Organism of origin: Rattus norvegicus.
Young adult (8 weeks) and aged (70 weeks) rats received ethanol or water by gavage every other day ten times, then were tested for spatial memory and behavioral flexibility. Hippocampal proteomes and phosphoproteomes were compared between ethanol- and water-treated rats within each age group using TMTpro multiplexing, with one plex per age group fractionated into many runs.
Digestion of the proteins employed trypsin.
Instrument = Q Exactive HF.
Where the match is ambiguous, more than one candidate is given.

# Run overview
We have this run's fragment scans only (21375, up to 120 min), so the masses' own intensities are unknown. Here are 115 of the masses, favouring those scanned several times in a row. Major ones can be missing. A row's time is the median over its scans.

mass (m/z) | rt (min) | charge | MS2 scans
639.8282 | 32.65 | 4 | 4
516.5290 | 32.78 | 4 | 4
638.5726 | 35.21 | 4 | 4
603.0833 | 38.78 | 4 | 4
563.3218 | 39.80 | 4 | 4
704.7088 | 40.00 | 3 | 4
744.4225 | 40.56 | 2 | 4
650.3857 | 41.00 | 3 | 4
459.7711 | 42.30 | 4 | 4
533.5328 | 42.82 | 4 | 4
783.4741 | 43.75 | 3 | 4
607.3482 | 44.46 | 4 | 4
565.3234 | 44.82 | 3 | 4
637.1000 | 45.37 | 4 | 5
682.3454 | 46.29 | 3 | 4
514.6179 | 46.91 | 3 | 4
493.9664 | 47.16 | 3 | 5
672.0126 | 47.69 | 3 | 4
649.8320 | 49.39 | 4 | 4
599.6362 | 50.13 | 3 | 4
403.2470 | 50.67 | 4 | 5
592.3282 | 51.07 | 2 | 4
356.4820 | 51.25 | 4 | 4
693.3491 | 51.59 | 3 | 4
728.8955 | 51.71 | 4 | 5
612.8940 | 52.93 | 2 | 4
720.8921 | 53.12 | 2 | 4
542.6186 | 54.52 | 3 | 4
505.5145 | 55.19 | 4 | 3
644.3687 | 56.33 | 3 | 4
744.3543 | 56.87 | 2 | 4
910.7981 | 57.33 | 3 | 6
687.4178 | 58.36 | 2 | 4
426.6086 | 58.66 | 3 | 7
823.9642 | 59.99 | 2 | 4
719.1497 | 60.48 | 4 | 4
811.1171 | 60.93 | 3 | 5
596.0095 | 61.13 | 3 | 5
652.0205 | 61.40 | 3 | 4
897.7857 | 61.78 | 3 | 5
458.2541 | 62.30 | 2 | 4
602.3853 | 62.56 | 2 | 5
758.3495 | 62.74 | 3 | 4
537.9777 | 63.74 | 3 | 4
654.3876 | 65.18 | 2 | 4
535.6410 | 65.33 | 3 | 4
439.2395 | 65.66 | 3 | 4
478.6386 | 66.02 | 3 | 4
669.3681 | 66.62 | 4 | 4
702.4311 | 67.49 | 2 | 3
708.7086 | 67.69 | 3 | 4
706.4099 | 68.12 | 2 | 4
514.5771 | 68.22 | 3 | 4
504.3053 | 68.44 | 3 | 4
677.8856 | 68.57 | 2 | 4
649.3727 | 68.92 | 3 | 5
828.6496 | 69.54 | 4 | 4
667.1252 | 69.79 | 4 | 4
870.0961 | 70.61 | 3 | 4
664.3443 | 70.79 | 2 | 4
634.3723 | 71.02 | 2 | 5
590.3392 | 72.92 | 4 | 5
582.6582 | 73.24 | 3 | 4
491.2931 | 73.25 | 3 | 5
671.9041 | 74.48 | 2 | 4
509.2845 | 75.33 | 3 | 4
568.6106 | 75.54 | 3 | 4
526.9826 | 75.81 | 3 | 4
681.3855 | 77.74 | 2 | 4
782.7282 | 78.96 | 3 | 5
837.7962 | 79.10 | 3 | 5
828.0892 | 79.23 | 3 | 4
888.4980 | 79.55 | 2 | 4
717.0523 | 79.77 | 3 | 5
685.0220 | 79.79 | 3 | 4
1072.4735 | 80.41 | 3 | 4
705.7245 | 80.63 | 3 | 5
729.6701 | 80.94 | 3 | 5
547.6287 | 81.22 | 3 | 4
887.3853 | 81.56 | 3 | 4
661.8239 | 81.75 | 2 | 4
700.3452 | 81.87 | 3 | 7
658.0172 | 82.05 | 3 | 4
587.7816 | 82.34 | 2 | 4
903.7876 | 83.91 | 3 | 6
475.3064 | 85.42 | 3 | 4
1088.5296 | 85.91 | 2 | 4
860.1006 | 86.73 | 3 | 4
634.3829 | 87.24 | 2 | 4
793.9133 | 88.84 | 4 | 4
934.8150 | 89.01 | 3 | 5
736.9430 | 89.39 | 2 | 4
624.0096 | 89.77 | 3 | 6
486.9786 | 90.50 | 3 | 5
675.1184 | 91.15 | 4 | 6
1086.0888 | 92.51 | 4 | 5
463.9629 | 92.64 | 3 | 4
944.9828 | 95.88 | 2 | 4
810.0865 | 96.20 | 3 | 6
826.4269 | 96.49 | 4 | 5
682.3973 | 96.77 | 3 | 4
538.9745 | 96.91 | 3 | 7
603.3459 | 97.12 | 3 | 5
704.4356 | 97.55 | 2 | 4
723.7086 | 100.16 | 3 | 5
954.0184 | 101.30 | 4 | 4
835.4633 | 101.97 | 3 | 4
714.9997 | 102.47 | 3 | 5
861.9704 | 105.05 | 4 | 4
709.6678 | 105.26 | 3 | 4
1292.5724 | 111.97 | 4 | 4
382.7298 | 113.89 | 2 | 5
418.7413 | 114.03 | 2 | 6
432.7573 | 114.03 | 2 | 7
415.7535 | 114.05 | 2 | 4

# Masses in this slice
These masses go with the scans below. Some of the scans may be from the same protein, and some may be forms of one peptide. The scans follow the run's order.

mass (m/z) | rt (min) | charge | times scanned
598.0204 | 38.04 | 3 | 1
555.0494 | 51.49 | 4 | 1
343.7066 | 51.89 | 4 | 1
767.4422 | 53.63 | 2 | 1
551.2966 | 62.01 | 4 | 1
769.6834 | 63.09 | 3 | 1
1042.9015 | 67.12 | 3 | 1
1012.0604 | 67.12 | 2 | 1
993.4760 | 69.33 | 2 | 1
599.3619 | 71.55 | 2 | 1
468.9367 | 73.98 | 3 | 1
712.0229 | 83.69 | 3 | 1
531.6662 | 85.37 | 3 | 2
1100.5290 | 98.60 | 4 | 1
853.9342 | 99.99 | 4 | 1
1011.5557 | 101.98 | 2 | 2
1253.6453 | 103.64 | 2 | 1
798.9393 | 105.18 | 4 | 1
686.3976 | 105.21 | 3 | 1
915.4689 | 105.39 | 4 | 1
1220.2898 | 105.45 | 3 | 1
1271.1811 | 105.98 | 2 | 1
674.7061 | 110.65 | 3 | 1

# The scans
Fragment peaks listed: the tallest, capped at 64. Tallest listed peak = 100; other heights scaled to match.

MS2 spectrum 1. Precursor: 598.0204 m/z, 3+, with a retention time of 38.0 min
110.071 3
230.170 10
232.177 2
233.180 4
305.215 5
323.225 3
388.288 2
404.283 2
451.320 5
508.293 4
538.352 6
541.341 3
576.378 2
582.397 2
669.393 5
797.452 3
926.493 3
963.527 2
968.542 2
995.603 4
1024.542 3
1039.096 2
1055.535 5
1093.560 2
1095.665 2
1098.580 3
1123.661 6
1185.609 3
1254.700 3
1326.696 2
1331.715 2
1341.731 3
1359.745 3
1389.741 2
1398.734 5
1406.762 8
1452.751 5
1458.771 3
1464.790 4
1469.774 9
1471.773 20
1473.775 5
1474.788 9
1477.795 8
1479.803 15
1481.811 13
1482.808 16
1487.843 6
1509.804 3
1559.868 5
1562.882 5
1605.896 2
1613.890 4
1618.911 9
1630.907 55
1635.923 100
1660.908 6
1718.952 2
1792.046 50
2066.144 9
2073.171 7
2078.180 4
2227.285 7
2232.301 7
Assignment: (+304.21)-K(+304.21)EEQMSK(+304.21) [fairly confident]
What each peak is: 305.215 (cleaved tag) | 451.320 (y(1)) | 538.352 (y(2)) | 669.393 (y(3)) | 797.452 (y(4)) | 926.493 (y(5)) | 995.603 (b(3)) | 1055.535 (y(6)) | 1095.665 (a(4)) | 1123.661 (b(4)) | 1254.700 (b(5)) | 1341.731 (b(6)) | 1792.046 (p)

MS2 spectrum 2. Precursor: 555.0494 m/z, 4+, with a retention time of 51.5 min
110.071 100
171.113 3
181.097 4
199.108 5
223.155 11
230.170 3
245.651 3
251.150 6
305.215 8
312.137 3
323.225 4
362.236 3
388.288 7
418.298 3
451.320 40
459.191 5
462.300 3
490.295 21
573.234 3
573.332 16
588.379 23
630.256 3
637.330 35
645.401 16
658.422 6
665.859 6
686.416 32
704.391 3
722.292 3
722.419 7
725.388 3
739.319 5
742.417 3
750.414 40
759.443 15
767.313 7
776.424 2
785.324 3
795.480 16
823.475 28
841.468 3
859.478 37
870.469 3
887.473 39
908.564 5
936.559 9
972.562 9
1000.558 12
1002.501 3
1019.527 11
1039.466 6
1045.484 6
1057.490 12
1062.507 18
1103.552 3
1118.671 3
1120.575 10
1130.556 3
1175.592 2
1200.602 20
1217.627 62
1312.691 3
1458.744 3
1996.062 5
Assignment: (+304.21)-GQM(+15.99)LHIPTMENGHK(+304.21) [confident]
What each peak is: 110.071 (H immonium) | 171.113 (internal PT-CO) | 181.097 (internal PT-H2O) | 199.108 (internal PT) | 223.155 (internal LH-CO) | 251.150 (internal LH) | 305.215 (cleaved tag) | 362.236 (b(1)) | 451.320 (y(1)) | 459.191 (internal PTME) | 462.300 (a(2)) | 490.295 (b(2)) | 573.234 (internal PTMEN) | 573.332 (b(3)-CH4SO) | 588.379 (y(2)) | 630.256 (internal PTMENG) | 637.330 (b(3)) | 645.401 (y(3)) | 665.859 (y(9)^2+) | 686.416 (b(4)-CH4SO) | 722.419 (a(4)) | 725.388 (y(10)-H2O^2+) | 742.417 (y(4)-NH3) | 750.414 (b(4)) | 759.443 (y(4)) | 823.475 (b(5)-CH4SO) | 859.478 (a(5)) | 870.469 (y(5)-H2O) | 887.473 (b(5)) | 936.559 (b(6)-CH4SO) | 972.562 (a(6)) | 1000.558 (b(6)) | 1002.501 (y(6)-NH3) | 1019.527 (y(6)) | 1103.552 (y(7)-NH3) | 1120.575 (y(7)) | 1200.602 (y(8)-NH3) | 1217.627 (y(8)) | 1458.744 (b(10))

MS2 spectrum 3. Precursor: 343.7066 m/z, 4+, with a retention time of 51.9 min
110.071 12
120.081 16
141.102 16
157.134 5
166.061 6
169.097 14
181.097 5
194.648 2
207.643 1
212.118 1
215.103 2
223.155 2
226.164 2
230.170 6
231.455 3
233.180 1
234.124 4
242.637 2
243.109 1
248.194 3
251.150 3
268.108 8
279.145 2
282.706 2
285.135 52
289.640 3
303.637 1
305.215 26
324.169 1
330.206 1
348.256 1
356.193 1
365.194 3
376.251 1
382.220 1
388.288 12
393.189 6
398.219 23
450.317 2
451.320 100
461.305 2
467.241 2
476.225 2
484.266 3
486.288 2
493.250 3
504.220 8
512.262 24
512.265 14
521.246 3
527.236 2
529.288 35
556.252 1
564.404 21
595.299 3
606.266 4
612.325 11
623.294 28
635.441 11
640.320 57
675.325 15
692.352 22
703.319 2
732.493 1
Assignment: FHINQPALK(+304.21) [confident]
What each peak is: 110.071 (H immonium) | 120.081 (F immonium) | 141.102 (internal PA-CO) | 169.097 (internal PA) | 223.155 (internal HI-CO) | 226.164 (y(1)^2+) | 243.109 (internal NQ) | 251.150 (internal HI) | 282.706 (y(2)^2+) | 285.135 (b(2)) | 305.215 (cleaved tag) | 356.193 (internal INQ) | 365.194 (internal HIN) | 398.219 (b(3)) | 451.320 (y(1)) | 484.266 (a(4)) | 493.250 (internal HINQ) | 512.262 (b(4)) | 564.404 (y(2)) | 612.325 (a(5)) | 623.294 (b(5)-NH3) | 635.441 (y(3)) | 640.320 (b(5)) | 732.493 (y(4))

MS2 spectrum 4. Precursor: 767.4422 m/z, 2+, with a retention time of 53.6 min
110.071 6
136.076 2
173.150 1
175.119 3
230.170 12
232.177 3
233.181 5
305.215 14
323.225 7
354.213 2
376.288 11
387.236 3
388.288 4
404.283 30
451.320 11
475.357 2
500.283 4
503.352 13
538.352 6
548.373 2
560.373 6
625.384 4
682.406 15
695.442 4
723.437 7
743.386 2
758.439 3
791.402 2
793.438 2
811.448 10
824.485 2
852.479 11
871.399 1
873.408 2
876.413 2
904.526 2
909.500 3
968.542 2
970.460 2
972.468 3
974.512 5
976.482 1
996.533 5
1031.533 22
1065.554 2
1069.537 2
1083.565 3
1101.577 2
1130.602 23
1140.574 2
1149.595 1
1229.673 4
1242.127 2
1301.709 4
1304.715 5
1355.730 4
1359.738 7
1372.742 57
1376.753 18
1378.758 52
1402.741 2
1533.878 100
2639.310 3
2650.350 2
Assignment: (+304.21)-VVGYEGSSK(+304.21) [confident]
What each peak is: 136.076 (Y immonium) | 305.215 (cleaved tag) | 376.288 (a(1)) | 404.283 (b(1)) | 451.320 (y(1)) | 475.357 (a(2)) | 503.352 (b(2)) | 538.352 (y(2)) | 560.373 (b(3)) | 625.384 (y(3)) | 682.406 (y(4)) | 695.442 (a(4)) | 723.437 (b(4)) | 758.439 (p-H2O^2+) | 793.438 (y(5)-H2O) | 811.448 (y(5)) | 824.485 (a(5)) | 852.479 (b(5)) | 909.500 (b(6)) | 968.542 (a(7)) | 974.512 (y(6)) | 996.533 (b(7)) | 1031.533 (y(7)) | 1065.554 (b(8)-H2O) | 1083.565 (b(8)) | 1130.602 (y(8)) | 1533.878 (p)

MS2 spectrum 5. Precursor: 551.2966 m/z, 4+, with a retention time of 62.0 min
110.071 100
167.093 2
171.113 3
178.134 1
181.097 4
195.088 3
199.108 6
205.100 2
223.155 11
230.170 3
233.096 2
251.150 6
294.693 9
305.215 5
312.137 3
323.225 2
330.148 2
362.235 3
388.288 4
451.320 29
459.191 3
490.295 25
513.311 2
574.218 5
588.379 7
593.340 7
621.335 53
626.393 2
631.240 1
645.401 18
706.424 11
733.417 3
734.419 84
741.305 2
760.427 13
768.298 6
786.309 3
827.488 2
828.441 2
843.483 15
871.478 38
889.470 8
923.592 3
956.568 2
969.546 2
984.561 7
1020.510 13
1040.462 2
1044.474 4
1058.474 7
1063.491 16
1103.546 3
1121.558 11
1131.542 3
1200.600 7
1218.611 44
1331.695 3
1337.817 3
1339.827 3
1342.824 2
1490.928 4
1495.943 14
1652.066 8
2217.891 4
Relative to scan 2, the neutral mass is about 15.01 Da lighter. Shared peaks include that scan's b(1), b(2), y(1), y(2) and y(3).
Assignment: (+304.21)-GQMLHIPTMEN(+0.98)GHK(+304.21) [confident]
What each peak is: 110.071 (H immonium) | 167.093 (internal GH-CO) | 171.113 (internal PT-CO) | 181.097 (internal PT-H2O) | 195.088 (internal GH) | 199.108 (internal PT) | 205.100 (internal TM-CO) | 223.155 (internal LH-CO) | 233.096 (internal TM) | 251.150 (internal LH) | 294.693 (y(2)^2+) | 305.215 (cleaved tag) | 312.137 (internal PTM-H2O) | 330.148 (internal PTM) | 362.235 (b(1)) | 451.320 (y(1)) | 459.191 (internal PTME) | 490.295 (b(2)) | 574.218 (internal PTMEN(+0.98)) | 588.379 (y(2)) | 593.340 (a(3)) | 621.335 (b(3)) | 631.240 (internal PTMEN(+0.98)G) | 645.401 (y(3)) | 706.424 (a(4)) | 734.419 (b(4)) | 760.427 (y(4)) | 843.483 (a(5)) | 871.478 (b(5)) | 889.470 (y(5)) | 956.568 (a(6)) | 984.561 (b(6)) | 1020.510 (y(6)) | 1103.546 (y(7)-H2O) | 1121.558 (y(7)) | 1200.600 (y(8)-H2O) | 1218.611 (y(8)) | 1331.695 (y(9))

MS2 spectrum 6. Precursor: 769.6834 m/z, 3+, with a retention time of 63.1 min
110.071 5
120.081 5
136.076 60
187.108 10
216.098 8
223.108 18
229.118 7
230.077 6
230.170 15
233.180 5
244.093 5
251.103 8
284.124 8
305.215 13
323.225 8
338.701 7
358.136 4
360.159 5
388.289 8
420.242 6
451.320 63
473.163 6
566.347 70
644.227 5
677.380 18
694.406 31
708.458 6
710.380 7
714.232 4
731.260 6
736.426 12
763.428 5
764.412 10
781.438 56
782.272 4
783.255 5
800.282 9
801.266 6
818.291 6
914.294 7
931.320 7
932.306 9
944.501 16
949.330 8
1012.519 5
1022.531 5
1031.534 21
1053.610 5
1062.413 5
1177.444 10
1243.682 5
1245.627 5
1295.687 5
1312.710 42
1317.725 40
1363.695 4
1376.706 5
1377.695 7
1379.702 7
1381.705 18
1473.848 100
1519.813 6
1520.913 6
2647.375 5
Assignment: NDQDGNSSMIDVSYSQDK(+304.21) [confident]
What each peak is: 136.076 (Y immonium) | 187.108 (internal VS) | 216.098 (internal SQ) | 223.108 (internal SY-CO) | 229.118 (internal ID) | 230.077 (b(2)) | 244.093 (internal DQ) | 251.103 (internal SY) | 305.215 (cleaved tag) | 338.701 (y(3)-H2O^2+) | 358.136 (b(3)) | 360.159 (internal MID) | 451.320 (y(1)) | 473.163 (b(4)) | 566.347 (y(2)) | 644.227 (b(6)) | 677.380 (y(3)-NH3) | 694.406 (y(3)) | 714.232 (b(7)-NH3) | 731.260 (b(7)) | 763.428 (y(4)-H2O) | 764.412 (y(4)-NH3) | 781.438 (y(4)) | 800.282 (b(8)-H2O) | 801.266 (b(8)-NH3) | 818.291 (b(8)) | 931.320 (b(9)-H2O) | 932.306 (b(9)-NH3) | 944.501 (y(5)) | 949.330 (b(9)) | 1031.534 (y(6)) | 1062.413 (b(10)) | 1177.444 (b(11)) | 1245.627 (y(8))

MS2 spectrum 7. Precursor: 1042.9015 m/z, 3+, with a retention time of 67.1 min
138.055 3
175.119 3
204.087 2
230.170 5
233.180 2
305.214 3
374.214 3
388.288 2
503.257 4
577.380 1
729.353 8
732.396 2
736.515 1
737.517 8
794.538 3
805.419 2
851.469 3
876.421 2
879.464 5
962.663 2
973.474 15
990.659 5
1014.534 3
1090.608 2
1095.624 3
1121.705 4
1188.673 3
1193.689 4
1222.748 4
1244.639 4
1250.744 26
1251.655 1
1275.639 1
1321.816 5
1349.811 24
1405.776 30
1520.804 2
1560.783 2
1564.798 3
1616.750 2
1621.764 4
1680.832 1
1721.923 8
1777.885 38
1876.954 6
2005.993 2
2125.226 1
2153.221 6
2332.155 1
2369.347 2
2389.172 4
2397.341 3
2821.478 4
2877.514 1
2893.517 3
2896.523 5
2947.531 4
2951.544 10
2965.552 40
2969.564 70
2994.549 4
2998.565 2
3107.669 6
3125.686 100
Assignment: (+304.21)-K(+304.21)GPVMEVPC(+57.02)DK(+304.21)PFPEEQAR [confident]
What each peak is: 175.119 (y(1)) | 305.214 (cleaved tag) | 374.214 (y(3)) | 503.257 (y(4)) | 729.353 (y(6)) | 737.517 (b(1)) | 794.538 (b(2)) | 805.419 (internal PC(+57.02)DK(+304.21)) | 876.421 (y(7)) | 962.663 (a(4)) | 973.474 (y(8)) | 990.659 (b(4)) | 1121.705 (b(5)) | 1222.748 (a(6)) | 1250.744 (b(6)) | 1321.816 (a(7)) | 1349.811 (b(7)) | 1405.776 (y(9)) | 1520.804 (y(10)) | 1680.832 (y(11)) | 1721.923 (b(10)) | 1777.885 (y(12)) | 1876.954 (y(13)) | 2005.993 (y(14))

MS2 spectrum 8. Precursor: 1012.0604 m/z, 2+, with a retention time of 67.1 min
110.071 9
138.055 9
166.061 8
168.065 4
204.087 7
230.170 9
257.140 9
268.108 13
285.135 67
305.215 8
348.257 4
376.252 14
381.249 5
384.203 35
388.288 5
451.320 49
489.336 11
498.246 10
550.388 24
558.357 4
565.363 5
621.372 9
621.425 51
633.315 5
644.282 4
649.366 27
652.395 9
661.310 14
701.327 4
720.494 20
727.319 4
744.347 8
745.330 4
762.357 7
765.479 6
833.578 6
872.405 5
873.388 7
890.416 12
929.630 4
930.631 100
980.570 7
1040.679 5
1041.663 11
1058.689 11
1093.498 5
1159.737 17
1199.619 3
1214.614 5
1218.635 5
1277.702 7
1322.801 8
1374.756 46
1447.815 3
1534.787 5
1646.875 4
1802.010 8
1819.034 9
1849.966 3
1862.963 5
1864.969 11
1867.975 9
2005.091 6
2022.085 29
Assignment: (+304.21)-ALC(+57.02)PPAESQLSNK(+304.21) [confident]
What each peak is: 305.215 (cleaved tag) | 348.257 (a(1)) | 376.252 (b(1)) | 451.320 (y(1)) | 489.336 (b(2)) | 565.363 (y(2)) | 621.372 (a(3)) | 649.366 (b(3)) | 652.395 (y(3)) | 765.479 (y(4)) | 980.570 (y(6)) | 1277.702 (y(9)) | 1374.756 (y(10)) | 1534.787 (y(11))

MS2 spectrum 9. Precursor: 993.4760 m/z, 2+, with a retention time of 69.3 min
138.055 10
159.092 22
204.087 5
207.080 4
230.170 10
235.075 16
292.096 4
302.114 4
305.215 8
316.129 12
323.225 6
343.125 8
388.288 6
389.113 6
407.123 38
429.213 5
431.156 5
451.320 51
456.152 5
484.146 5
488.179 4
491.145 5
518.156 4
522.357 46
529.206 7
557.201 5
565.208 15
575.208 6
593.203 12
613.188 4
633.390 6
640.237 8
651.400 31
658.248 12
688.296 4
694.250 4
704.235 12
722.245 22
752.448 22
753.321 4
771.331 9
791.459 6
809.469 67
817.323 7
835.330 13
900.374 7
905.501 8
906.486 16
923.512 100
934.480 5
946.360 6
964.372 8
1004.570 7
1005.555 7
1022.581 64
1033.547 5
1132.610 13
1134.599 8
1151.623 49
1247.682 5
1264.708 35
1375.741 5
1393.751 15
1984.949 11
Assignment: no confident match

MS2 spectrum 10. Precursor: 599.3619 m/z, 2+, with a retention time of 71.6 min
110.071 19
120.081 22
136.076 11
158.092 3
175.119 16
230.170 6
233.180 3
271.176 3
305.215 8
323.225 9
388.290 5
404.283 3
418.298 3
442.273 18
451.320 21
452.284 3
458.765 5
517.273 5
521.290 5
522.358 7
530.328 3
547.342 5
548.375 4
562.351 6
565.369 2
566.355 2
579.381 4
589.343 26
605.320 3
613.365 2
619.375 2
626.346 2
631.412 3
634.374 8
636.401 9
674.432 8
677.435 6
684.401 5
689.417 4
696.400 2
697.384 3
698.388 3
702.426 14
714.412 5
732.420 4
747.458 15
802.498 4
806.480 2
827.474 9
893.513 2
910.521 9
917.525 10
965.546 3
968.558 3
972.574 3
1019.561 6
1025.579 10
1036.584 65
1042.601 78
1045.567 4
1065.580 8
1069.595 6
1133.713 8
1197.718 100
Assignment: (+304.21)-SEILYIR [fairly confident]
What each peak is: 136.076 (Y immonium) | 158.092 (y(1)-NH3) | 175.119 (y(1)) | 271.176 (y(2)-NH3) | 305.215 (cleaved tag) | 521.290 (b(2)) | 634.374 (b(3)) | 677.435 (y(5)) | 747.458 (b(4)) | 806.480 (y(6)) | 910.521 (b(5)) | 1197.718 (p)

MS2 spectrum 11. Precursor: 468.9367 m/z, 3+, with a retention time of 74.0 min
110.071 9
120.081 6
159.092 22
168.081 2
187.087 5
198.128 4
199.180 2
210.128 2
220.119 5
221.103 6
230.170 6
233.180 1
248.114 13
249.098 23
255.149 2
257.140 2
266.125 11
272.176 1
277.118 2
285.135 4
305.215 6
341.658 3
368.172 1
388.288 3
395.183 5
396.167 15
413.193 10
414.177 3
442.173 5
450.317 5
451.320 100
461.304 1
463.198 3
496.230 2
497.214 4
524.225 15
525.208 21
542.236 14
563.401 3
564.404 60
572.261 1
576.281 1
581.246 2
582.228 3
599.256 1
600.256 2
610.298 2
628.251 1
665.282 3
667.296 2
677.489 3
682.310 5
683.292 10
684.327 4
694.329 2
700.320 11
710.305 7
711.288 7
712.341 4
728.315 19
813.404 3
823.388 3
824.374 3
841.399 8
Assignment: QHFEWLLK(+304.21) [confident]
What each peak is: 110.071 (H immonium) | 120.081 (F immonium) | 159.092 (W immonium) | 248.114 (b(2)-H2O) | 249.098 (b(2)-NH3) | 257.140 (internal HF-CO) | 266.125 (b(2)) | 277.118 (internal FE) | 285.135 (internal HF) | 305.215 (cleaved tag) | 395.183 (b(3)-H2O) | 396.167 (b(3)-NH3) | 413.193 (b(3)) | 414.177 (internal HFE) | 451.320 (y(1)) | 463.198 (internal FEW) | 524.225 (b(4)-H2O) | 525.208 (b(4)-NH3) | 542.236 (b(4)) | 564.404 (y(2)) | 576.281 (internal FEWL) | 600.256 (internal HFEW) | 677.489 (y(3)) | 700.320 (a(5)) | 710.305 (b(5)-H2O) | 711.288 (b(5)-NH3) | 728.315 (b(5)) | 813.404 (a(6)) | 823.388 (b(6)-H2O) | 824.374 (b(6)-NH3) | 841.399 (b(6))

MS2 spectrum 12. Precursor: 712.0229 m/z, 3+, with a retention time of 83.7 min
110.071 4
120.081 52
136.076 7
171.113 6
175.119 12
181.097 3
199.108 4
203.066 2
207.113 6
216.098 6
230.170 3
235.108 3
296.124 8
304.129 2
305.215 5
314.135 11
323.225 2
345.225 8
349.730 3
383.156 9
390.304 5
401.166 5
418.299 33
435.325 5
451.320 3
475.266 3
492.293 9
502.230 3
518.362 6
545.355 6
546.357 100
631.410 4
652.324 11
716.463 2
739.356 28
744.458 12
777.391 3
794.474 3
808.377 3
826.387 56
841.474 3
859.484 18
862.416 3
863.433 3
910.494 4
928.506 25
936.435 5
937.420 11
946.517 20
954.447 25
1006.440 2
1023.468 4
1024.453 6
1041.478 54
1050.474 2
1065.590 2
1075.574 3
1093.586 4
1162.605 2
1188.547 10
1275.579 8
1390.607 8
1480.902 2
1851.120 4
Assignment: (+304.21)-LQPTDSFSQSSC(+57.02)FGLR [confident]
What each peak is: 120.081 (F immonium) | 171.113 (internal GL) | 175.119 (y(1)) | 181.097 (internal PT-H2O) | 199.108 (internal PT) | 203.066 (internal DS) | 207.113 (internal SF-CO) | 216.098 (internal SQ) | 235.108 (internal SF) | 296.124 (internal PTD-H2O) | 305.215 (cleaved tag) | 314.135 (internal PTD) | 345.225 (y(3)) | 390.304 (a(1)) | 401.166 (internal PTDS) | 418.299 (b(1)) | 475.266 (y(4)-NH3) | 492.293 (y(4)) | 518.362 (a(2)) | 546.357 (b(2)) | 652.324 (y(5)) | 716.463 (a(4)) | 739.356 (y(6)) | 744.458 (b(4)) | 808.377 (y(7)-H2O) | 826.387 (y(7)) | 841.474 (b(5)-H2O) | 859.484 (b(5)) | 928.506 (b(6)-H2O) | 936.435 (y(8)-H2O) | 937.420 (y(8)-NH3) | 946.517 (b(6)) | 954.447 (y(8)) | 1023.468 (y(9)-H2O) | 1024.453 (y(9)-NH3) | 1041.478 (y(9)) | 1065.590 (a(7)) | 1075.574 (b(7)-H2O) | 1093.586 (b(7)) | 1162.605 (b(8)-H2O) | 1188.547 (y(10)) | 1275.579 (y(11)) | 1390.607 (y(12))

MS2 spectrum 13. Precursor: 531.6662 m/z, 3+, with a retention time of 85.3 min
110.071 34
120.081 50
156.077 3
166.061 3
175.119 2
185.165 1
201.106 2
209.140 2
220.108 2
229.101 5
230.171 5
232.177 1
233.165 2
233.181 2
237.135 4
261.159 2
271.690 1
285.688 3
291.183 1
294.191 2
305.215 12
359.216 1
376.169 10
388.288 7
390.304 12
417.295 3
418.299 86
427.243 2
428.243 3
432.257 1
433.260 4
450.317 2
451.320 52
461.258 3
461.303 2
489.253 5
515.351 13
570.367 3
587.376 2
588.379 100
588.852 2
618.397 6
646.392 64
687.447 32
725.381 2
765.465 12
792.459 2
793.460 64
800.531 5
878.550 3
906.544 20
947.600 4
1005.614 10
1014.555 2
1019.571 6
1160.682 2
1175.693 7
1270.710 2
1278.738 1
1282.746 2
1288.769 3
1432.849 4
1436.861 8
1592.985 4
Assignment: (+304.21)-IPMFIVHK(+304.21) [confident]
What each peak is: 110.071 (H immonium) | 120.081 (F immonium) | 201.106 (internal PM-CO) | 209.140 (internal VH-CO) | 229.101 (internal PM) | 233.165 (internal FI-CO) | 237.135 (internal VH) | 261.159 (internal FI) | 305.215 (cleaved tag) | 376.169 (internal PMF) | 390.304 (a(1)) | 418.299 (b(1)) | 451.320 (y(1)) | 489.253 (internal PMFI) | 515.351 (b(2)) | 570.367 (y(2)-H2O) | 588.379 (y(2)) | 618.397 (a(3)) | 646.392 (b(3)) | 687.447 (y(3)) | 725.381 (internal PMFIVH) | 765.465 (a(4)) | 793.460 (b(4)) | 800.531 (y(4)) | 878.550 (a(5)) | 906.544 (b(5)) | 947.600 (y(5)) | 1005.614 (b(6)) | 1175.693 (y(7)) | 1592.985 (p)

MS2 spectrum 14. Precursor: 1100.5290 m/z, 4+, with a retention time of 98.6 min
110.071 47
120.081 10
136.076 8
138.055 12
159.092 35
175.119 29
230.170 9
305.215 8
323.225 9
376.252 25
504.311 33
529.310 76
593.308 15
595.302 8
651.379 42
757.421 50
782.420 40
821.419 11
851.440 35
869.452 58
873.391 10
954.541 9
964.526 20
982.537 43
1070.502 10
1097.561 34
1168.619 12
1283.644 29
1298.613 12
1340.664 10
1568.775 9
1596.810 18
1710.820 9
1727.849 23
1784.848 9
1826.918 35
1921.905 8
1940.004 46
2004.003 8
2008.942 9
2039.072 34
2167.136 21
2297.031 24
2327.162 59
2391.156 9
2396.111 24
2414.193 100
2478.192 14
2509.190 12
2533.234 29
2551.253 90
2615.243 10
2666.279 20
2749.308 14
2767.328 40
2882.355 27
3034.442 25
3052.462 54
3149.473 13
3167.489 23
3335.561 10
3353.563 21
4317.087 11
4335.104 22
Assignment: (+304.21)-AQFMSLWDGLDTDHSC(+57.02)QVIVMGATNRPQDLDSAIM(+15.99)R [confident]
What each peak is: 110.071 (H immonium) | 120.081 (F immonium) | 159.092 (W immonium) | 175.119 (y(1)) | 305.215 (cleaved tag) | 376.252 (b(1)) | 504.311 (b(2)) | 529.310 (y(5)-CH4SO) | 593.308 (y(5)) | 651.379 (b(3)) | 757.421 (y(7)-CH4SO) | 782.420 (b(4)) | 821.419 (y(7)) | 851.440 (b(5)-H2O) | 869.452 (b(5)) | 954.541 (a(6)) | 964.526 (b(6)-H2O) | 982.537 (b(6)) | 1097.561 (y(10)-CH4SO) | 1168.619 (b(7)) | 1283.644 (b(8)) | 1298.613 (b(32)^3+) | 1340.664 (b(9)) | 1568.775 (b(11)) | 1596.810 (y(15)-CH4SO) | 1727.849 (y(16)-CH4SO) | 1784.848 (b(13)) | 1826.918 (y(17)-CH4SO) | 1921.905 (b(14)) | 1940.004 (y(18)-CH4SO) | 2004.003 (y(18)) | 2008.942 (b(15)) | 2039.072 (y(19)-CH4SO) | 2167.136 (y(20)-CH4SO) | 2297.031 (b(17)) | 2327.162 (y(21)-CH4SO) | 2391.156 (y(21)) | 2396.111 (b(18)) | 2414.193 (y(22)-CH4SO) | 2478.192 (y(22)) | 2509.190 (b(19)) | 2551.253 (y(23)-CH4SO) | 2615.243 (y(23)) | 2666.279 (y(24)-CH4SO) | 2767.328 (y(25)-CH4SO) | 2882.355 (y(26)-CH4SO) | 3052.462 (y(28)-CH4SO) | 3167.489 (y(29)-CH4SO) | 3353.563 (y(30)-CH4SO)

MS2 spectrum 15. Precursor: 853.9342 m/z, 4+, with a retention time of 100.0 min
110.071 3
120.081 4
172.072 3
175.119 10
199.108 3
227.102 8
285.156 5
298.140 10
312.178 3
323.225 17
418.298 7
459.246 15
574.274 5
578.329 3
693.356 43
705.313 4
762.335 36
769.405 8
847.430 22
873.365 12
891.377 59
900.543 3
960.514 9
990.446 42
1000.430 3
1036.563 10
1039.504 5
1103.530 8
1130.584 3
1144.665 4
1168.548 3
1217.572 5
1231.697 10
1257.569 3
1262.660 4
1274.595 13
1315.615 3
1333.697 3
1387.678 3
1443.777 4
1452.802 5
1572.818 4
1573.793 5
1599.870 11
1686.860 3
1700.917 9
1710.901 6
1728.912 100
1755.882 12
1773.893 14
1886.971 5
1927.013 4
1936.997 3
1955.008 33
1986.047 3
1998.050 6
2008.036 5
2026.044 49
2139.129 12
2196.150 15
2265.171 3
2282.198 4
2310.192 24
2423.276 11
Assignment: unknown

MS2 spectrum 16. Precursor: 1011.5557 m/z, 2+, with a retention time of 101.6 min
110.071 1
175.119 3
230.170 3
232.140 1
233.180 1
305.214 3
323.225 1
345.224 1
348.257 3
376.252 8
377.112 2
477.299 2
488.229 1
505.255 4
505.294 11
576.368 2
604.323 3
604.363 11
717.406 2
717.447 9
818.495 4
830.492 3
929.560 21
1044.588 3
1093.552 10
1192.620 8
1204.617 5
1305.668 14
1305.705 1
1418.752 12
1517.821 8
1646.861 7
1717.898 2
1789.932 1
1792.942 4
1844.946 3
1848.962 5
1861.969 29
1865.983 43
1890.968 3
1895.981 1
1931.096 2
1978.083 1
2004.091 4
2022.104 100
Assignment: (+304.21)-AEVITC(+57.02)DVLLVC(+57.02)IGR [confident]
What each peak is: 175.119 (y(1)) | 232.140 (y(2)) | 305.214 (cleaved tag) | 345.224 (y(3)) | 348.257 (a(1)) | 376.252 (b(1)) | 377.112 (internal TC(+57.02)D) | 477.299 (a(2)) | 488.229 (y(4)-NH3) | 505.255 (y(4)) | 505.294 (b(2)) | 576.368 (a(3)) | 604.323 (y(5)) | 604.363 (b(3)) | 717.406 (y(6)) | 717.447 (b(4)) | 818.495 (b(5)) | 830.492 (y(7)) | 929.560 (y(8)) | 1044.588 (y(9)) | 1093.552 (b(7)) | 1192.620 (b(8)) | 1204.617 (y(10)) | 1305.668 (y(11)) | 1305.705 (b(9)) | 1418.752 (y(12)) | 1517.821 (y(13)) | 1646.861 (y(14)) | 2022.104 (p)

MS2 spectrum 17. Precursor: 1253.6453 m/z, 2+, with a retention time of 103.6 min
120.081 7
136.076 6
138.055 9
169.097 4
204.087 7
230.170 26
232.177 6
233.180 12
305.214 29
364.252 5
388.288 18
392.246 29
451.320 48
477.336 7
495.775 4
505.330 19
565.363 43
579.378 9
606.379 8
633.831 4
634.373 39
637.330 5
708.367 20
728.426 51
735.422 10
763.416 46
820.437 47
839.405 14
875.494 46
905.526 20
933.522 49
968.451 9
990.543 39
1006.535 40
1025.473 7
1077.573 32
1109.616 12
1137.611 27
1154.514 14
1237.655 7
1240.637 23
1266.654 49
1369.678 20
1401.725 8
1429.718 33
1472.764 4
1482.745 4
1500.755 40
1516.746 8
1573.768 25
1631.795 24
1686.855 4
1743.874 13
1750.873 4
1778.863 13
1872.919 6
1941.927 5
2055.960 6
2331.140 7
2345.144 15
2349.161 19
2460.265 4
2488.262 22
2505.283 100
Assignment: (+304.21)-SLEEGLGFEYAMFYNK(+304.21) [confident]
What each peak is: 120.081 (F immonium) | 136.076 (Y immonium) | 305.214 (cleaved tag) | 364.252 (a(1)) | 392.246 (b(1)) | 451.320 (y(1)) | 477.336 (a(2)) | 505.330 (b(2)) | 565.363 (y(2)) | 606.379 (a(3)) | 634.373 (b(3)) | 728.426 (y(3)) | 735.422 (a(4)) | 763.416 (b(4)) | 820.437 (b(5)) | 875.494 (y(4)) | 905.526 (a(6)) | 933.522 (b(6)) | 990.543 (b(7)) | 1006.535 (y(5)) | 1077.573 (y(6)) | 1109.616 (a(8)) | 1137.611 (b(8)) | 1240.637 (y(7)) | 1266.654 (b(9)) | 1369.678 (y(8)) | 1401.725 (a(10)) | 1429.718 (b(10)) | 1472.764 (a(11)) | 1482.745 (b(11)-H2O) | 1500.755 (b(11)) | 1516.746 (y(9)) | 1573.768 (y(10)) | 1631.795 (b(12)) | 1686.855 (y(11)) | 1743.874 (y(12)) | 1750.873 (a(13)) | 1778.863 (b(13)) | 1872.919 (y(13)) | 1941.927 (b(14)) | 2055.960 (b(15))

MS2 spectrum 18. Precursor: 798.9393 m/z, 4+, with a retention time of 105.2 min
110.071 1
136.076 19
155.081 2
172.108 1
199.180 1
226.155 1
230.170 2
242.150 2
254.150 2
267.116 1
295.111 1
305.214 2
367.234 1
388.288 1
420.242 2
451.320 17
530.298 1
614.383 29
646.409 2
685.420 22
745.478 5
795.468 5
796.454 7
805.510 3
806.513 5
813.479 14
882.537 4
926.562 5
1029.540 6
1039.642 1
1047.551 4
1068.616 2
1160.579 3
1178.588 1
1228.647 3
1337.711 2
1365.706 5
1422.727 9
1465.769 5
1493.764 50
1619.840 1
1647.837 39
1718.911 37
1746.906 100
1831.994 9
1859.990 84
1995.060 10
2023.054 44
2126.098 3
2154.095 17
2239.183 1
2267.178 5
Assignment: (+304.21)-DLLVHWC(+57.02)HGAPGVIYMLIQAYK(+304.21) [confident]
What each peak is: 110.071 (H immonium) | 136.076 (Y immonium) | 155.081 (internal PG) | 242.150 (internal IQ) | 254.150 (internal PGV) | 267.116 (internal YM-CO) | 295.111 (internal YM) | 305.214 (cleaved tag) | 367.234 (internal PGVI) | 420.242 (b(1)) | 451.320 (y(1)) | 530.298 (internal PGVIY) | 614.383 (y(2)) | 646.409 (b(3)) | 685.420 (y(3)) | 745.478 (b(4)) | 795.468 (y(4)-H2O) | 796.454 (y(4)-NH3) | 813.479 (y(4)) | 882.537 (b(5)) | 926.562 (y(5)) | 1039.642 (y(6)) | 1068.616 (b(6)) | 1228.647 (b(7)) | 1337.711 (a(8)) | 1365.706 (b(8)) | 1422.727 (b(9)) | 1465.769 (a(10)) | 1493.764 (b(10)) | 1619.840 (a(12)) | 1647.837 (b(12)) | 1718.911 (a(13)) | 1746.906 (b(13)) | 1831.994 (a(14)) | 1859.990 (b(14)) | 1995.060 (a(15)) | 2023.054 (b(15)) | 2126.098 (a(16)) | 2154.095 (b(16)) | 2239.183 (a(17)) | 2267.178 (b(17))

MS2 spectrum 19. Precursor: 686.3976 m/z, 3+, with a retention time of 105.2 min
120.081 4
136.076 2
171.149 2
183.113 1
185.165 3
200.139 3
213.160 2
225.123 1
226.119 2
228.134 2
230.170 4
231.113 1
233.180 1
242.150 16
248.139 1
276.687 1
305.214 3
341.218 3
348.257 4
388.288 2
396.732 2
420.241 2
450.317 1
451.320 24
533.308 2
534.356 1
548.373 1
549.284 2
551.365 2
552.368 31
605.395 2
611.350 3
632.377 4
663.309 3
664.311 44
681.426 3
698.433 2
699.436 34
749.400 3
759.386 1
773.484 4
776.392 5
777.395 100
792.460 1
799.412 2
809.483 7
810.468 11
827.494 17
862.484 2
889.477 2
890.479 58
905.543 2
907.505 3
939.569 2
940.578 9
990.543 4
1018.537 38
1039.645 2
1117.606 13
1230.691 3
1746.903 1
Assignment: (+304.21)-DEDILQVLQFTK(+304.21) [confident]
What each peak is: 120.081 (F immonium) | 185.165 (internal VL-CO) | 200.139 (internal QV-CO) | 213.160 (internal VL) | 228.134 (internal QV) | 242.150 (internal LQ) | 276.687 (y(2)^2+) | 305.214 (cleaved tag) | 341.218 (y(3)-H2O^2+) | 420.241 (b(1)) | 451.320 (y(1)) | 534.356 (y(2)-H2O) | 549.284 (b(2)) | 552.368 (y(2)) | 664.311 (b(3)) | 681.426 (y(3)-H2O) | 699.436 (y(3)) | 749.400 (a(4)) | 759.386 (b(4)-H2O) | 777.395 (b(4)) | 809.483 (y(4)-H2O) | 810.468 (y(4)-NH3) | 827.494 (y(4)) | 862.484 (a(5)) | 890.479 (b(5)) | 940.578 (y(5)) | 990.543 (a(6)) | 1018.537 (b(6)) | 1039.645 (y(6)) | 1117.606 (b(7)) | 1230.691 (b(8))

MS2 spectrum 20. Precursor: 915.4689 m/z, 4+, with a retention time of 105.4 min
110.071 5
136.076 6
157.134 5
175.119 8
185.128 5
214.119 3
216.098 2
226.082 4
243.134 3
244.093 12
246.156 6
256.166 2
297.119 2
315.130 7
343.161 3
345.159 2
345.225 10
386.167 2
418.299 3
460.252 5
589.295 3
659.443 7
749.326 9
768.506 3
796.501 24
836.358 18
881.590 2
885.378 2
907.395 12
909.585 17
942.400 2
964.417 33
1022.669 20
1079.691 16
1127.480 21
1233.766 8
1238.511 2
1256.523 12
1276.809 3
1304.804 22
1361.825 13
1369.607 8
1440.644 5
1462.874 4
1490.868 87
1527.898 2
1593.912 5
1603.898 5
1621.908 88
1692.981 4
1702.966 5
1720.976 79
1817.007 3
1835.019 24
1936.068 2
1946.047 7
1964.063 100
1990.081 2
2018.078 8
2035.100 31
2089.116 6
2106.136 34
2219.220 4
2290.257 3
Assignment: (+304.21)-ILGAHILGPGAGEMVNEAALALEYGASC(+57.02)EDVAR [confident]
What each peak is: 110.071 (H immonium) | 136.076 (Y immonium) | 157.134 (internal AL-CO) | 175.119 (y(1)) | 185.128 (internal AL) | 214.119 (internal VN) | 216.098 (internal GAS) | 226.082 (internal NE-H2O) | 243.134 (internal LE) | 244.093 (internal NE) | 246.156 (y(2)) | 256.166 (internal AAL) | 297.119 (internal NEA-H2O) | 315.130 (internal NEA) | 343.161 (internal VNE) | 345.159 (internal MVN) | 345.225 (y(3)) | 386.167 (internal NEAA) | 418.299 (b(1)) | 460.252 (y(4)) | 589.295 (y(5)) | 659.443 (b(4)) | 749.326 (y(6)) | 768.506 (a(5)) | 796.501 (b(5)) | 836.358 (y(7)) | 881.590 (a(6)) | 907.395 (y(8)) | 909.585 (b(6)) | 964.417 (y(9)) | 1022.669 (b(7)) | 1079.691 (b(8)) | 1127.480 (y(10)) | 1233.766 (b(10)) | 1238.511 (y(11)-H2O) | 1256.523 (y(11)) | 1276.809 (a(11)) | 1304.804 (b(11)) | 1361.825 (b(12)) | 1369.607 (y(12)) | 1440.644 (y(13)) | 1462.874 (a(13)) | 1490.868 (b(13)) | 1593.912 (a(14)) | 1603.898 (b(14)-H2O) | 1621.908 (b(14)) | 1692.981 (a(15)) | 1702.966 (b(15)-H2O) | 1720.976 (b(15)) | 1817.007 (b(16)-H2O) | 1835.019 (b(16)) | 1936.068 (a(17)) | 1946.047 (b(17)-H2O) | 1964.063 (b(17)) | 2018.078 (b(18)-NH3) | 2035.100 (b(18)) | 2089.116 (b(19)-NH3) | 2106.136 (b(19)) | 2219.220 (b(20)) | 2290.257 (b(21))

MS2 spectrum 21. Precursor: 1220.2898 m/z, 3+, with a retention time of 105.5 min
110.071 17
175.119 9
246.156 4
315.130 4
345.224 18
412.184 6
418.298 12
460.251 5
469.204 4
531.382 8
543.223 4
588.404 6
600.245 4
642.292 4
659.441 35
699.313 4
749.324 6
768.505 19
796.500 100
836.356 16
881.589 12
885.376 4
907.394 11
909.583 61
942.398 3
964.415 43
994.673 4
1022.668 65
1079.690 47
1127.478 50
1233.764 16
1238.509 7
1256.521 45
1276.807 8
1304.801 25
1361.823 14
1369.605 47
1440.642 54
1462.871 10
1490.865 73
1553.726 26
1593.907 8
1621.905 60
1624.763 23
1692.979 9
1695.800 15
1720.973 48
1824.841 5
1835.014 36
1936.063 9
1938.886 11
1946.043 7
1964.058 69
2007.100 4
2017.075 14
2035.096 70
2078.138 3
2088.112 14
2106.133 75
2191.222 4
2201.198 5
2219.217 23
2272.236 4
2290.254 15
Same neutral mass as scan 20, at another charge and at about the same time. Recurring here: that scan's y(6), y(7), y(8), y(9), y(10), y(11), y(12) and y(13).
Assignment: (+304.21)-ILGAHILGPGAGEMVNEAALALEYGASC(+57.02)EDVAR [confident]
What each peak is: 110.071 (H immonium) | 175.119 (y(1)) | 246.156 (y(2)) | 315.130 (internal NEA) | 345.224 (y(3)) | 412.184 (internal PGAGE) | 418.298 (b(1)) | 460.251 (y(4)) | 531.382 (b(2)) | 543.223 (internal PGAGEM) | 588.404 (b(3)) | 659.441 (b(4)) | 749.324 (y(6)) | 768.505 (a(5)) | 796.500 (b(5)) | 836.356 (y(7)) | 881.589 (a(6)) | 907.394 (y(8)) | 909.583 (b(6)) | 964.415 (y(9)) | 994.673 (a(7)) | 1022.668 (b(7)) | 1079.690 (b(8)) | 1127.478 (y(10)) | 1233.764 (b(10)) | 1238.509 (y(11)-H2O) | 1256.521 (y(11)) | 1276.807 (a(11)) | 1304.801 (b(11)) | 1361.823 (b(12)) | 1369.605 (y(12)) | 1440.642 (y(13)) | 1462.871 (a(13)) | 1490.865 (b(13)) | 1553.726 (y(14)) | 1593.907 (a(14)) | 1621.905 (b(14)) | 1624.763 (y(15)) | 1692.979 (a(15)) | 1695.800 (y(16)) | 1720.973 (b(15)) | 1824.841 (y(17)) | 1835.014 (b(16)) | 1936.063 (a(17)) | 1938.886 (y(18)) | 1946.043 (b(17)-H2O) | 1964.058 (b(17)) | 2007.100 (a(18)) | 2017.075 (b(18)-H2O) | 2035.096 (b(18)) | 2078.138 (a(19)) | 2088.112 (b(19)-H2O) | 2106.133 (b(19)) | 2191.222 (a(20)) | 2201.198 (b(20)-H2O) | 2219.217 (b(20)) | 2272.236 (b(21)-H2O) | 2290.254 (b(21))

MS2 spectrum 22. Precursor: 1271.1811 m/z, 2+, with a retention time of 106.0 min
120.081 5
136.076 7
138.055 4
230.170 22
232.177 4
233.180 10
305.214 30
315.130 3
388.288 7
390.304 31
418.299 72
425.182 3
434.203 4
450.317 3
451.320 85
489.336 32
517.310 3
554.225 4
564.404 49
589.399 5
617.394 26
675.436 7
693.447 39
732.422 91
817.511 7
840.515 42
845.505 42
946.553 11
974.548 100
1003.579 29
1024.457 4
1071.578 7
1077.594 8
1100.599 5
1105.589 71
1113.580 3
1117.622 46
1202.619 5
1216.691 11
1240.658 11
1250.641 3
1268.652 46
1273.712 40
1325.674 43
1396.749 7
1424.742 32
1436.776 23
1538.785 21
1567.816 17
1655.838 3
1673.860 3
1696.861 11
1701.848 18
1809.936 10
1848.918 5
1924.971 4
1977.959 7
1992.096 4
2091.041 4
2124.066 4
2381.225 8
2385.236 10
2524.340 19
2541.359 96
Assignment: (+304.21)-IAQDLEMYGVNYFEIK(+304.21) [confident]
What each peak is: 120.081 (F immonium) | 136.076 (Y immonium) | 305.214 (cleaved tag) | 315.130 (internal AQD) | 390.304 (a(1)) | 418.299 (b(1)) | 425.182 (internal NYF) | 434.203 (internal YGVN) | 451.320 (y(1)) | 489.336 (b(2)) | 554.225 (internal NYFE) | 564.404 (y(2)) | 589.399 (a(3)) | 617.394 (b(3)) | 675.436 (y(3)-H2O) | 693.447 (y(3)) | 732.422 (b(4)) | 817.511 (a(5)) | 840.515 (y(4)) | 845.505 (b(5)) | 946.553 (a(6)) | 974.548 (b(6)) | 1003.579 (y(5)) | 1077.594 (a(7)) | 1100.599 (y(6)-NH3) | 1105.589 (b(7)) | 1117.622 (y(6)) | 1216.691 (y(7)) | 1240.658 (a(8)) | 1250.641 (b(8)-H2O) | 1268.652 (b(8)) | 1273.712 (y(8)) | 1325.674 (b(9)) | 1396.749 (a(10)) | 1424.742 (b(10)) | 1436.776 (y(9)) | 1538.785 (b(11)) | 1567.816 (y(10)) | 1673.860 (a(12)) | 1696.861 (y(11)) | 1701.848 (b(12)) | 1809.936 (y(12)) | 1848.918 (b(13)) | 1924.971 (y(13)) | 1977.959 (b(14)) | 2091.041 (b(15)) | 2124.066 (y(15)) | 2541.359 (p)

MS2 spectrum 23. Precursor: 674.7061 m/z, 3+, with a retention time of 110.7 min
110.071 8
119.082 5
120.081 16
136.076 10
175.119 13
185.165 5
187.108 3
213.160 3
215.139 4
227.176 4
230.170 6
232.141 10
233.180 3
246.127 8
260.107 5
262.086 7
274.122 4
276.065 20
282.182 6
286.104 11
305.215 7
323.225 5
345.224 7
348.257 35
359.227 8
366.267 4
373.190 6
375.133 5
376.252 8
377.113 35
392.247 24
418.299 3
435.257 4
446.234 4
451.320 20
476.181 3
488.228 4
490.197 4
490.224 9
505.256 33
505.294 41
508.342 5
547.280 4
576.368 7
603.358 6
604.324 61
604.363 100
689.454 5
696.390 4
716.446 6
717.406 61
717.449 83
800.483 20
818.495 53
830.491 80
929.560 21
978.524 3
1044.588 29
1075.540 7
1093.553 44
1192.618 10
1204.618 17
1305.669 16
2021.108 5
Same neutral mass as scan 16, in a different charge state, but 9 min later. Shared peaks include scan 16's y(4), y(5), y(6), y(7), y(8), y(9), y(10) and y(11).
Assignment: (+304.21)-AEVITC(+57.02)DVLLVC(+57.02)IGR [confident]
What each peak is: 175.119 (y(1)) | 185.165 (internal VI-CO) | 213.160 (internal VI) | 215.139 (internal IT) | 227.176 (internal LL) | 232.141 (y(2)) | 246.127 (internal C(+57.02)I-CO) | 260.107 (internal VC(+57.02)) | 262.086 (internal TC(+57.02)) | 274.122 (internal C(+57.02)I) | 276.065 (internal C(+57.02)D) | 305.215 (cleaved tag) | 345.224 (y(3)) | 348.257 (a(1)) | 373.190 (internal LVC(+57.02)) | 375.133 (internal C(+57.02)DV) | 376.252 (b(1)) | 377.113 (internal TC(+57.02)D) | 476.181 (internal TC(+57.02)DV) | 488.228 (y(4)-NH3) | 490.197 (internal ITC(+57.02)D) | 505.256 (y(4)) | 505.294 (b(2)) | 576.368 (a(3)) | 604.324 (y(5)) | 604.363 (b(3)) | 689.454 (a(4)) | 717.406 (y(6)) | 717.449 (b(4)) | 800.483 (b(5)-H2O) | 818.495 (b(5)) | 830.491 (y(7)) | 929.560 (y(8)) | 978.524 (b(6)) | 1044.588 (y(9)) | 1075.540 (b(7)-H2O) | 1093.553 (b(7)) | 1192.618 (b(8)) | 1204.618 (y(10)) | 1305.669 (y(11))

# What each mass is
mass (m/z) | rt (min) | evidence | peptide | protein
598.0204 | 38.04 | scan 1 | (+304.21)-K(+304.21)EEQMSK(+304.21) | Them4
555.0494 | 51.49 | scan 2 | (+304.21)-GQM(+15.99)LHIPTMENGHK(+304.21) | Bcat1
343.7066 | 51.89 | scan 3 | FHINQPALK(+304.21) | Atad1
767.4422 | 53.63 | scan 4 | (+304.21)-VVGYEGSSK(+304.21) | Vps13c
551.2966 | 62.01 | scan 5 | (+304.21)-GQMLHIPTMEN(+0.98)GHK(+304.21) | Bcat1
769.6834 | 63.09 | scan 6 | NDQDGNSSMIDVSYSQDK(+304.21) | Vps13c
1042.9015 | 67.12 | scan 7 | (+304.21)-K(+304.21)GPVMEVPC(+57.02)DK(+304.21)PFPEEQAR | Camkk1
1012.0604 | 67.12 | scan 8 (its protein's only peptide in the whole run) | (+304.21)-ALC(+57.02)PPAESQLSNK(+304.21) | Stam2 (rests on one peptide)
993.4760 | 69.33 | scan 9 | unknown | -
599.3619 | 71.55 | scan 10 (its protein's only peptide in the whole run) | (+304.21)-SEILYIR | Igf1r (rests on one peptide)
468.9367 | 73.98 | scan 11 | QHFEWLLK(+304.21) | Prep
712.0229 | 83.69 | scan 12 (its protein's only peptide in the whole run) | (+304.21)-LQPTDSFSQSSC(+57.02)FGLR | Pbld (rests on one peptide)
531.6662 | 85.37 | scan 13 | (+304.21)-IPMFIVHK(+304.21) | Prep
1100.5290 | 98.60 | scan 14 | (+304.21)-AQFMSLWDGLDTDHSC(+57.02)QVIVMGATNRPQDLDSAIM(+15.99)R | Atad1
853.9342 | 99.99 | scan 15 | unknown | -
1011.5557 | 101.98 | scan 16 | (+304.21)-AEVITC(+57.02)DVLLVC(+57.02)IGR | Dld
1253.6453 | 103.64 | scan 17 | (+304.21)-SLEEGLGFEYAMFYNK(+304.21) | Them4
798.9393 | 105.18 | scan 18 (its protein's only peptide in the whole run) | (+304.21)-DLLVHWC(+57.02)HGAPGVIYMLIQAYK(+304.21) | Lancl1 (rests on one peptide)
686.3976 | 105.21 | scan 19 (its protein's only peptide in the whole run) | (+304.21)-DEDILQVLQFTK(+304.21) | Arhgap21 (rests on one peptide)
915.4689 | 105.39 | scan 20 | (+304.21)-ILGAHILGPGAGEMVNEAALALEYGASC(+57.02)EDVAR | Dld
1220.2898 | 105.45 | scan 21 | (+304.21)-ILGAHILGPGAGEMVNEAALALEYGASC(+57.02)EDVAR | Dld
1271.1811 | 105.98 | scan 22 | (+304.21)-IAQDLEMYGVNYFEIK(+304.21) | Rdx
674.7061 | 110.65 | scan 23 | (+304.21)-AEVITC(+57.02)DVLLVC(+57.02)IGR | Dld

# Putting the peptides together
- Scans 1 and 17: 2 peptides of Acyl-coenzyme A thioesterase THEM4 (Them4, Q566R0). These scans cover residues 92-98 and 105-120 of its 230 residues.
- Scans 3 and 14: 2 peptides of Outer mitochondrial transmembrane helix translocase (Atad1, Q505J9). These scans cover residues 214-249 and 255-263 of its 361 residues.
- Scans 4 and 6: 2 peptides of Vacuolar protein sorting 13 homolog C (Vps13c, A0A8I5ZMR7). These scans cover residues 1991-2008 and 2894-2902 of its 3718 residues.
- Scans 11 and 13: 2 peptides of Prolyl endopeptidase (Prep, O70196). These scans cover residues 450-457 and 606-613 of its 710 residues.
- Scans 16, 20, 21 and 23: 2 peptides of Dihydrolipoyl dehydrogenase, mitochondrial (Dld, Q6P6R2). These scans cover residues 301-315 and 450-482 of its 509 residues.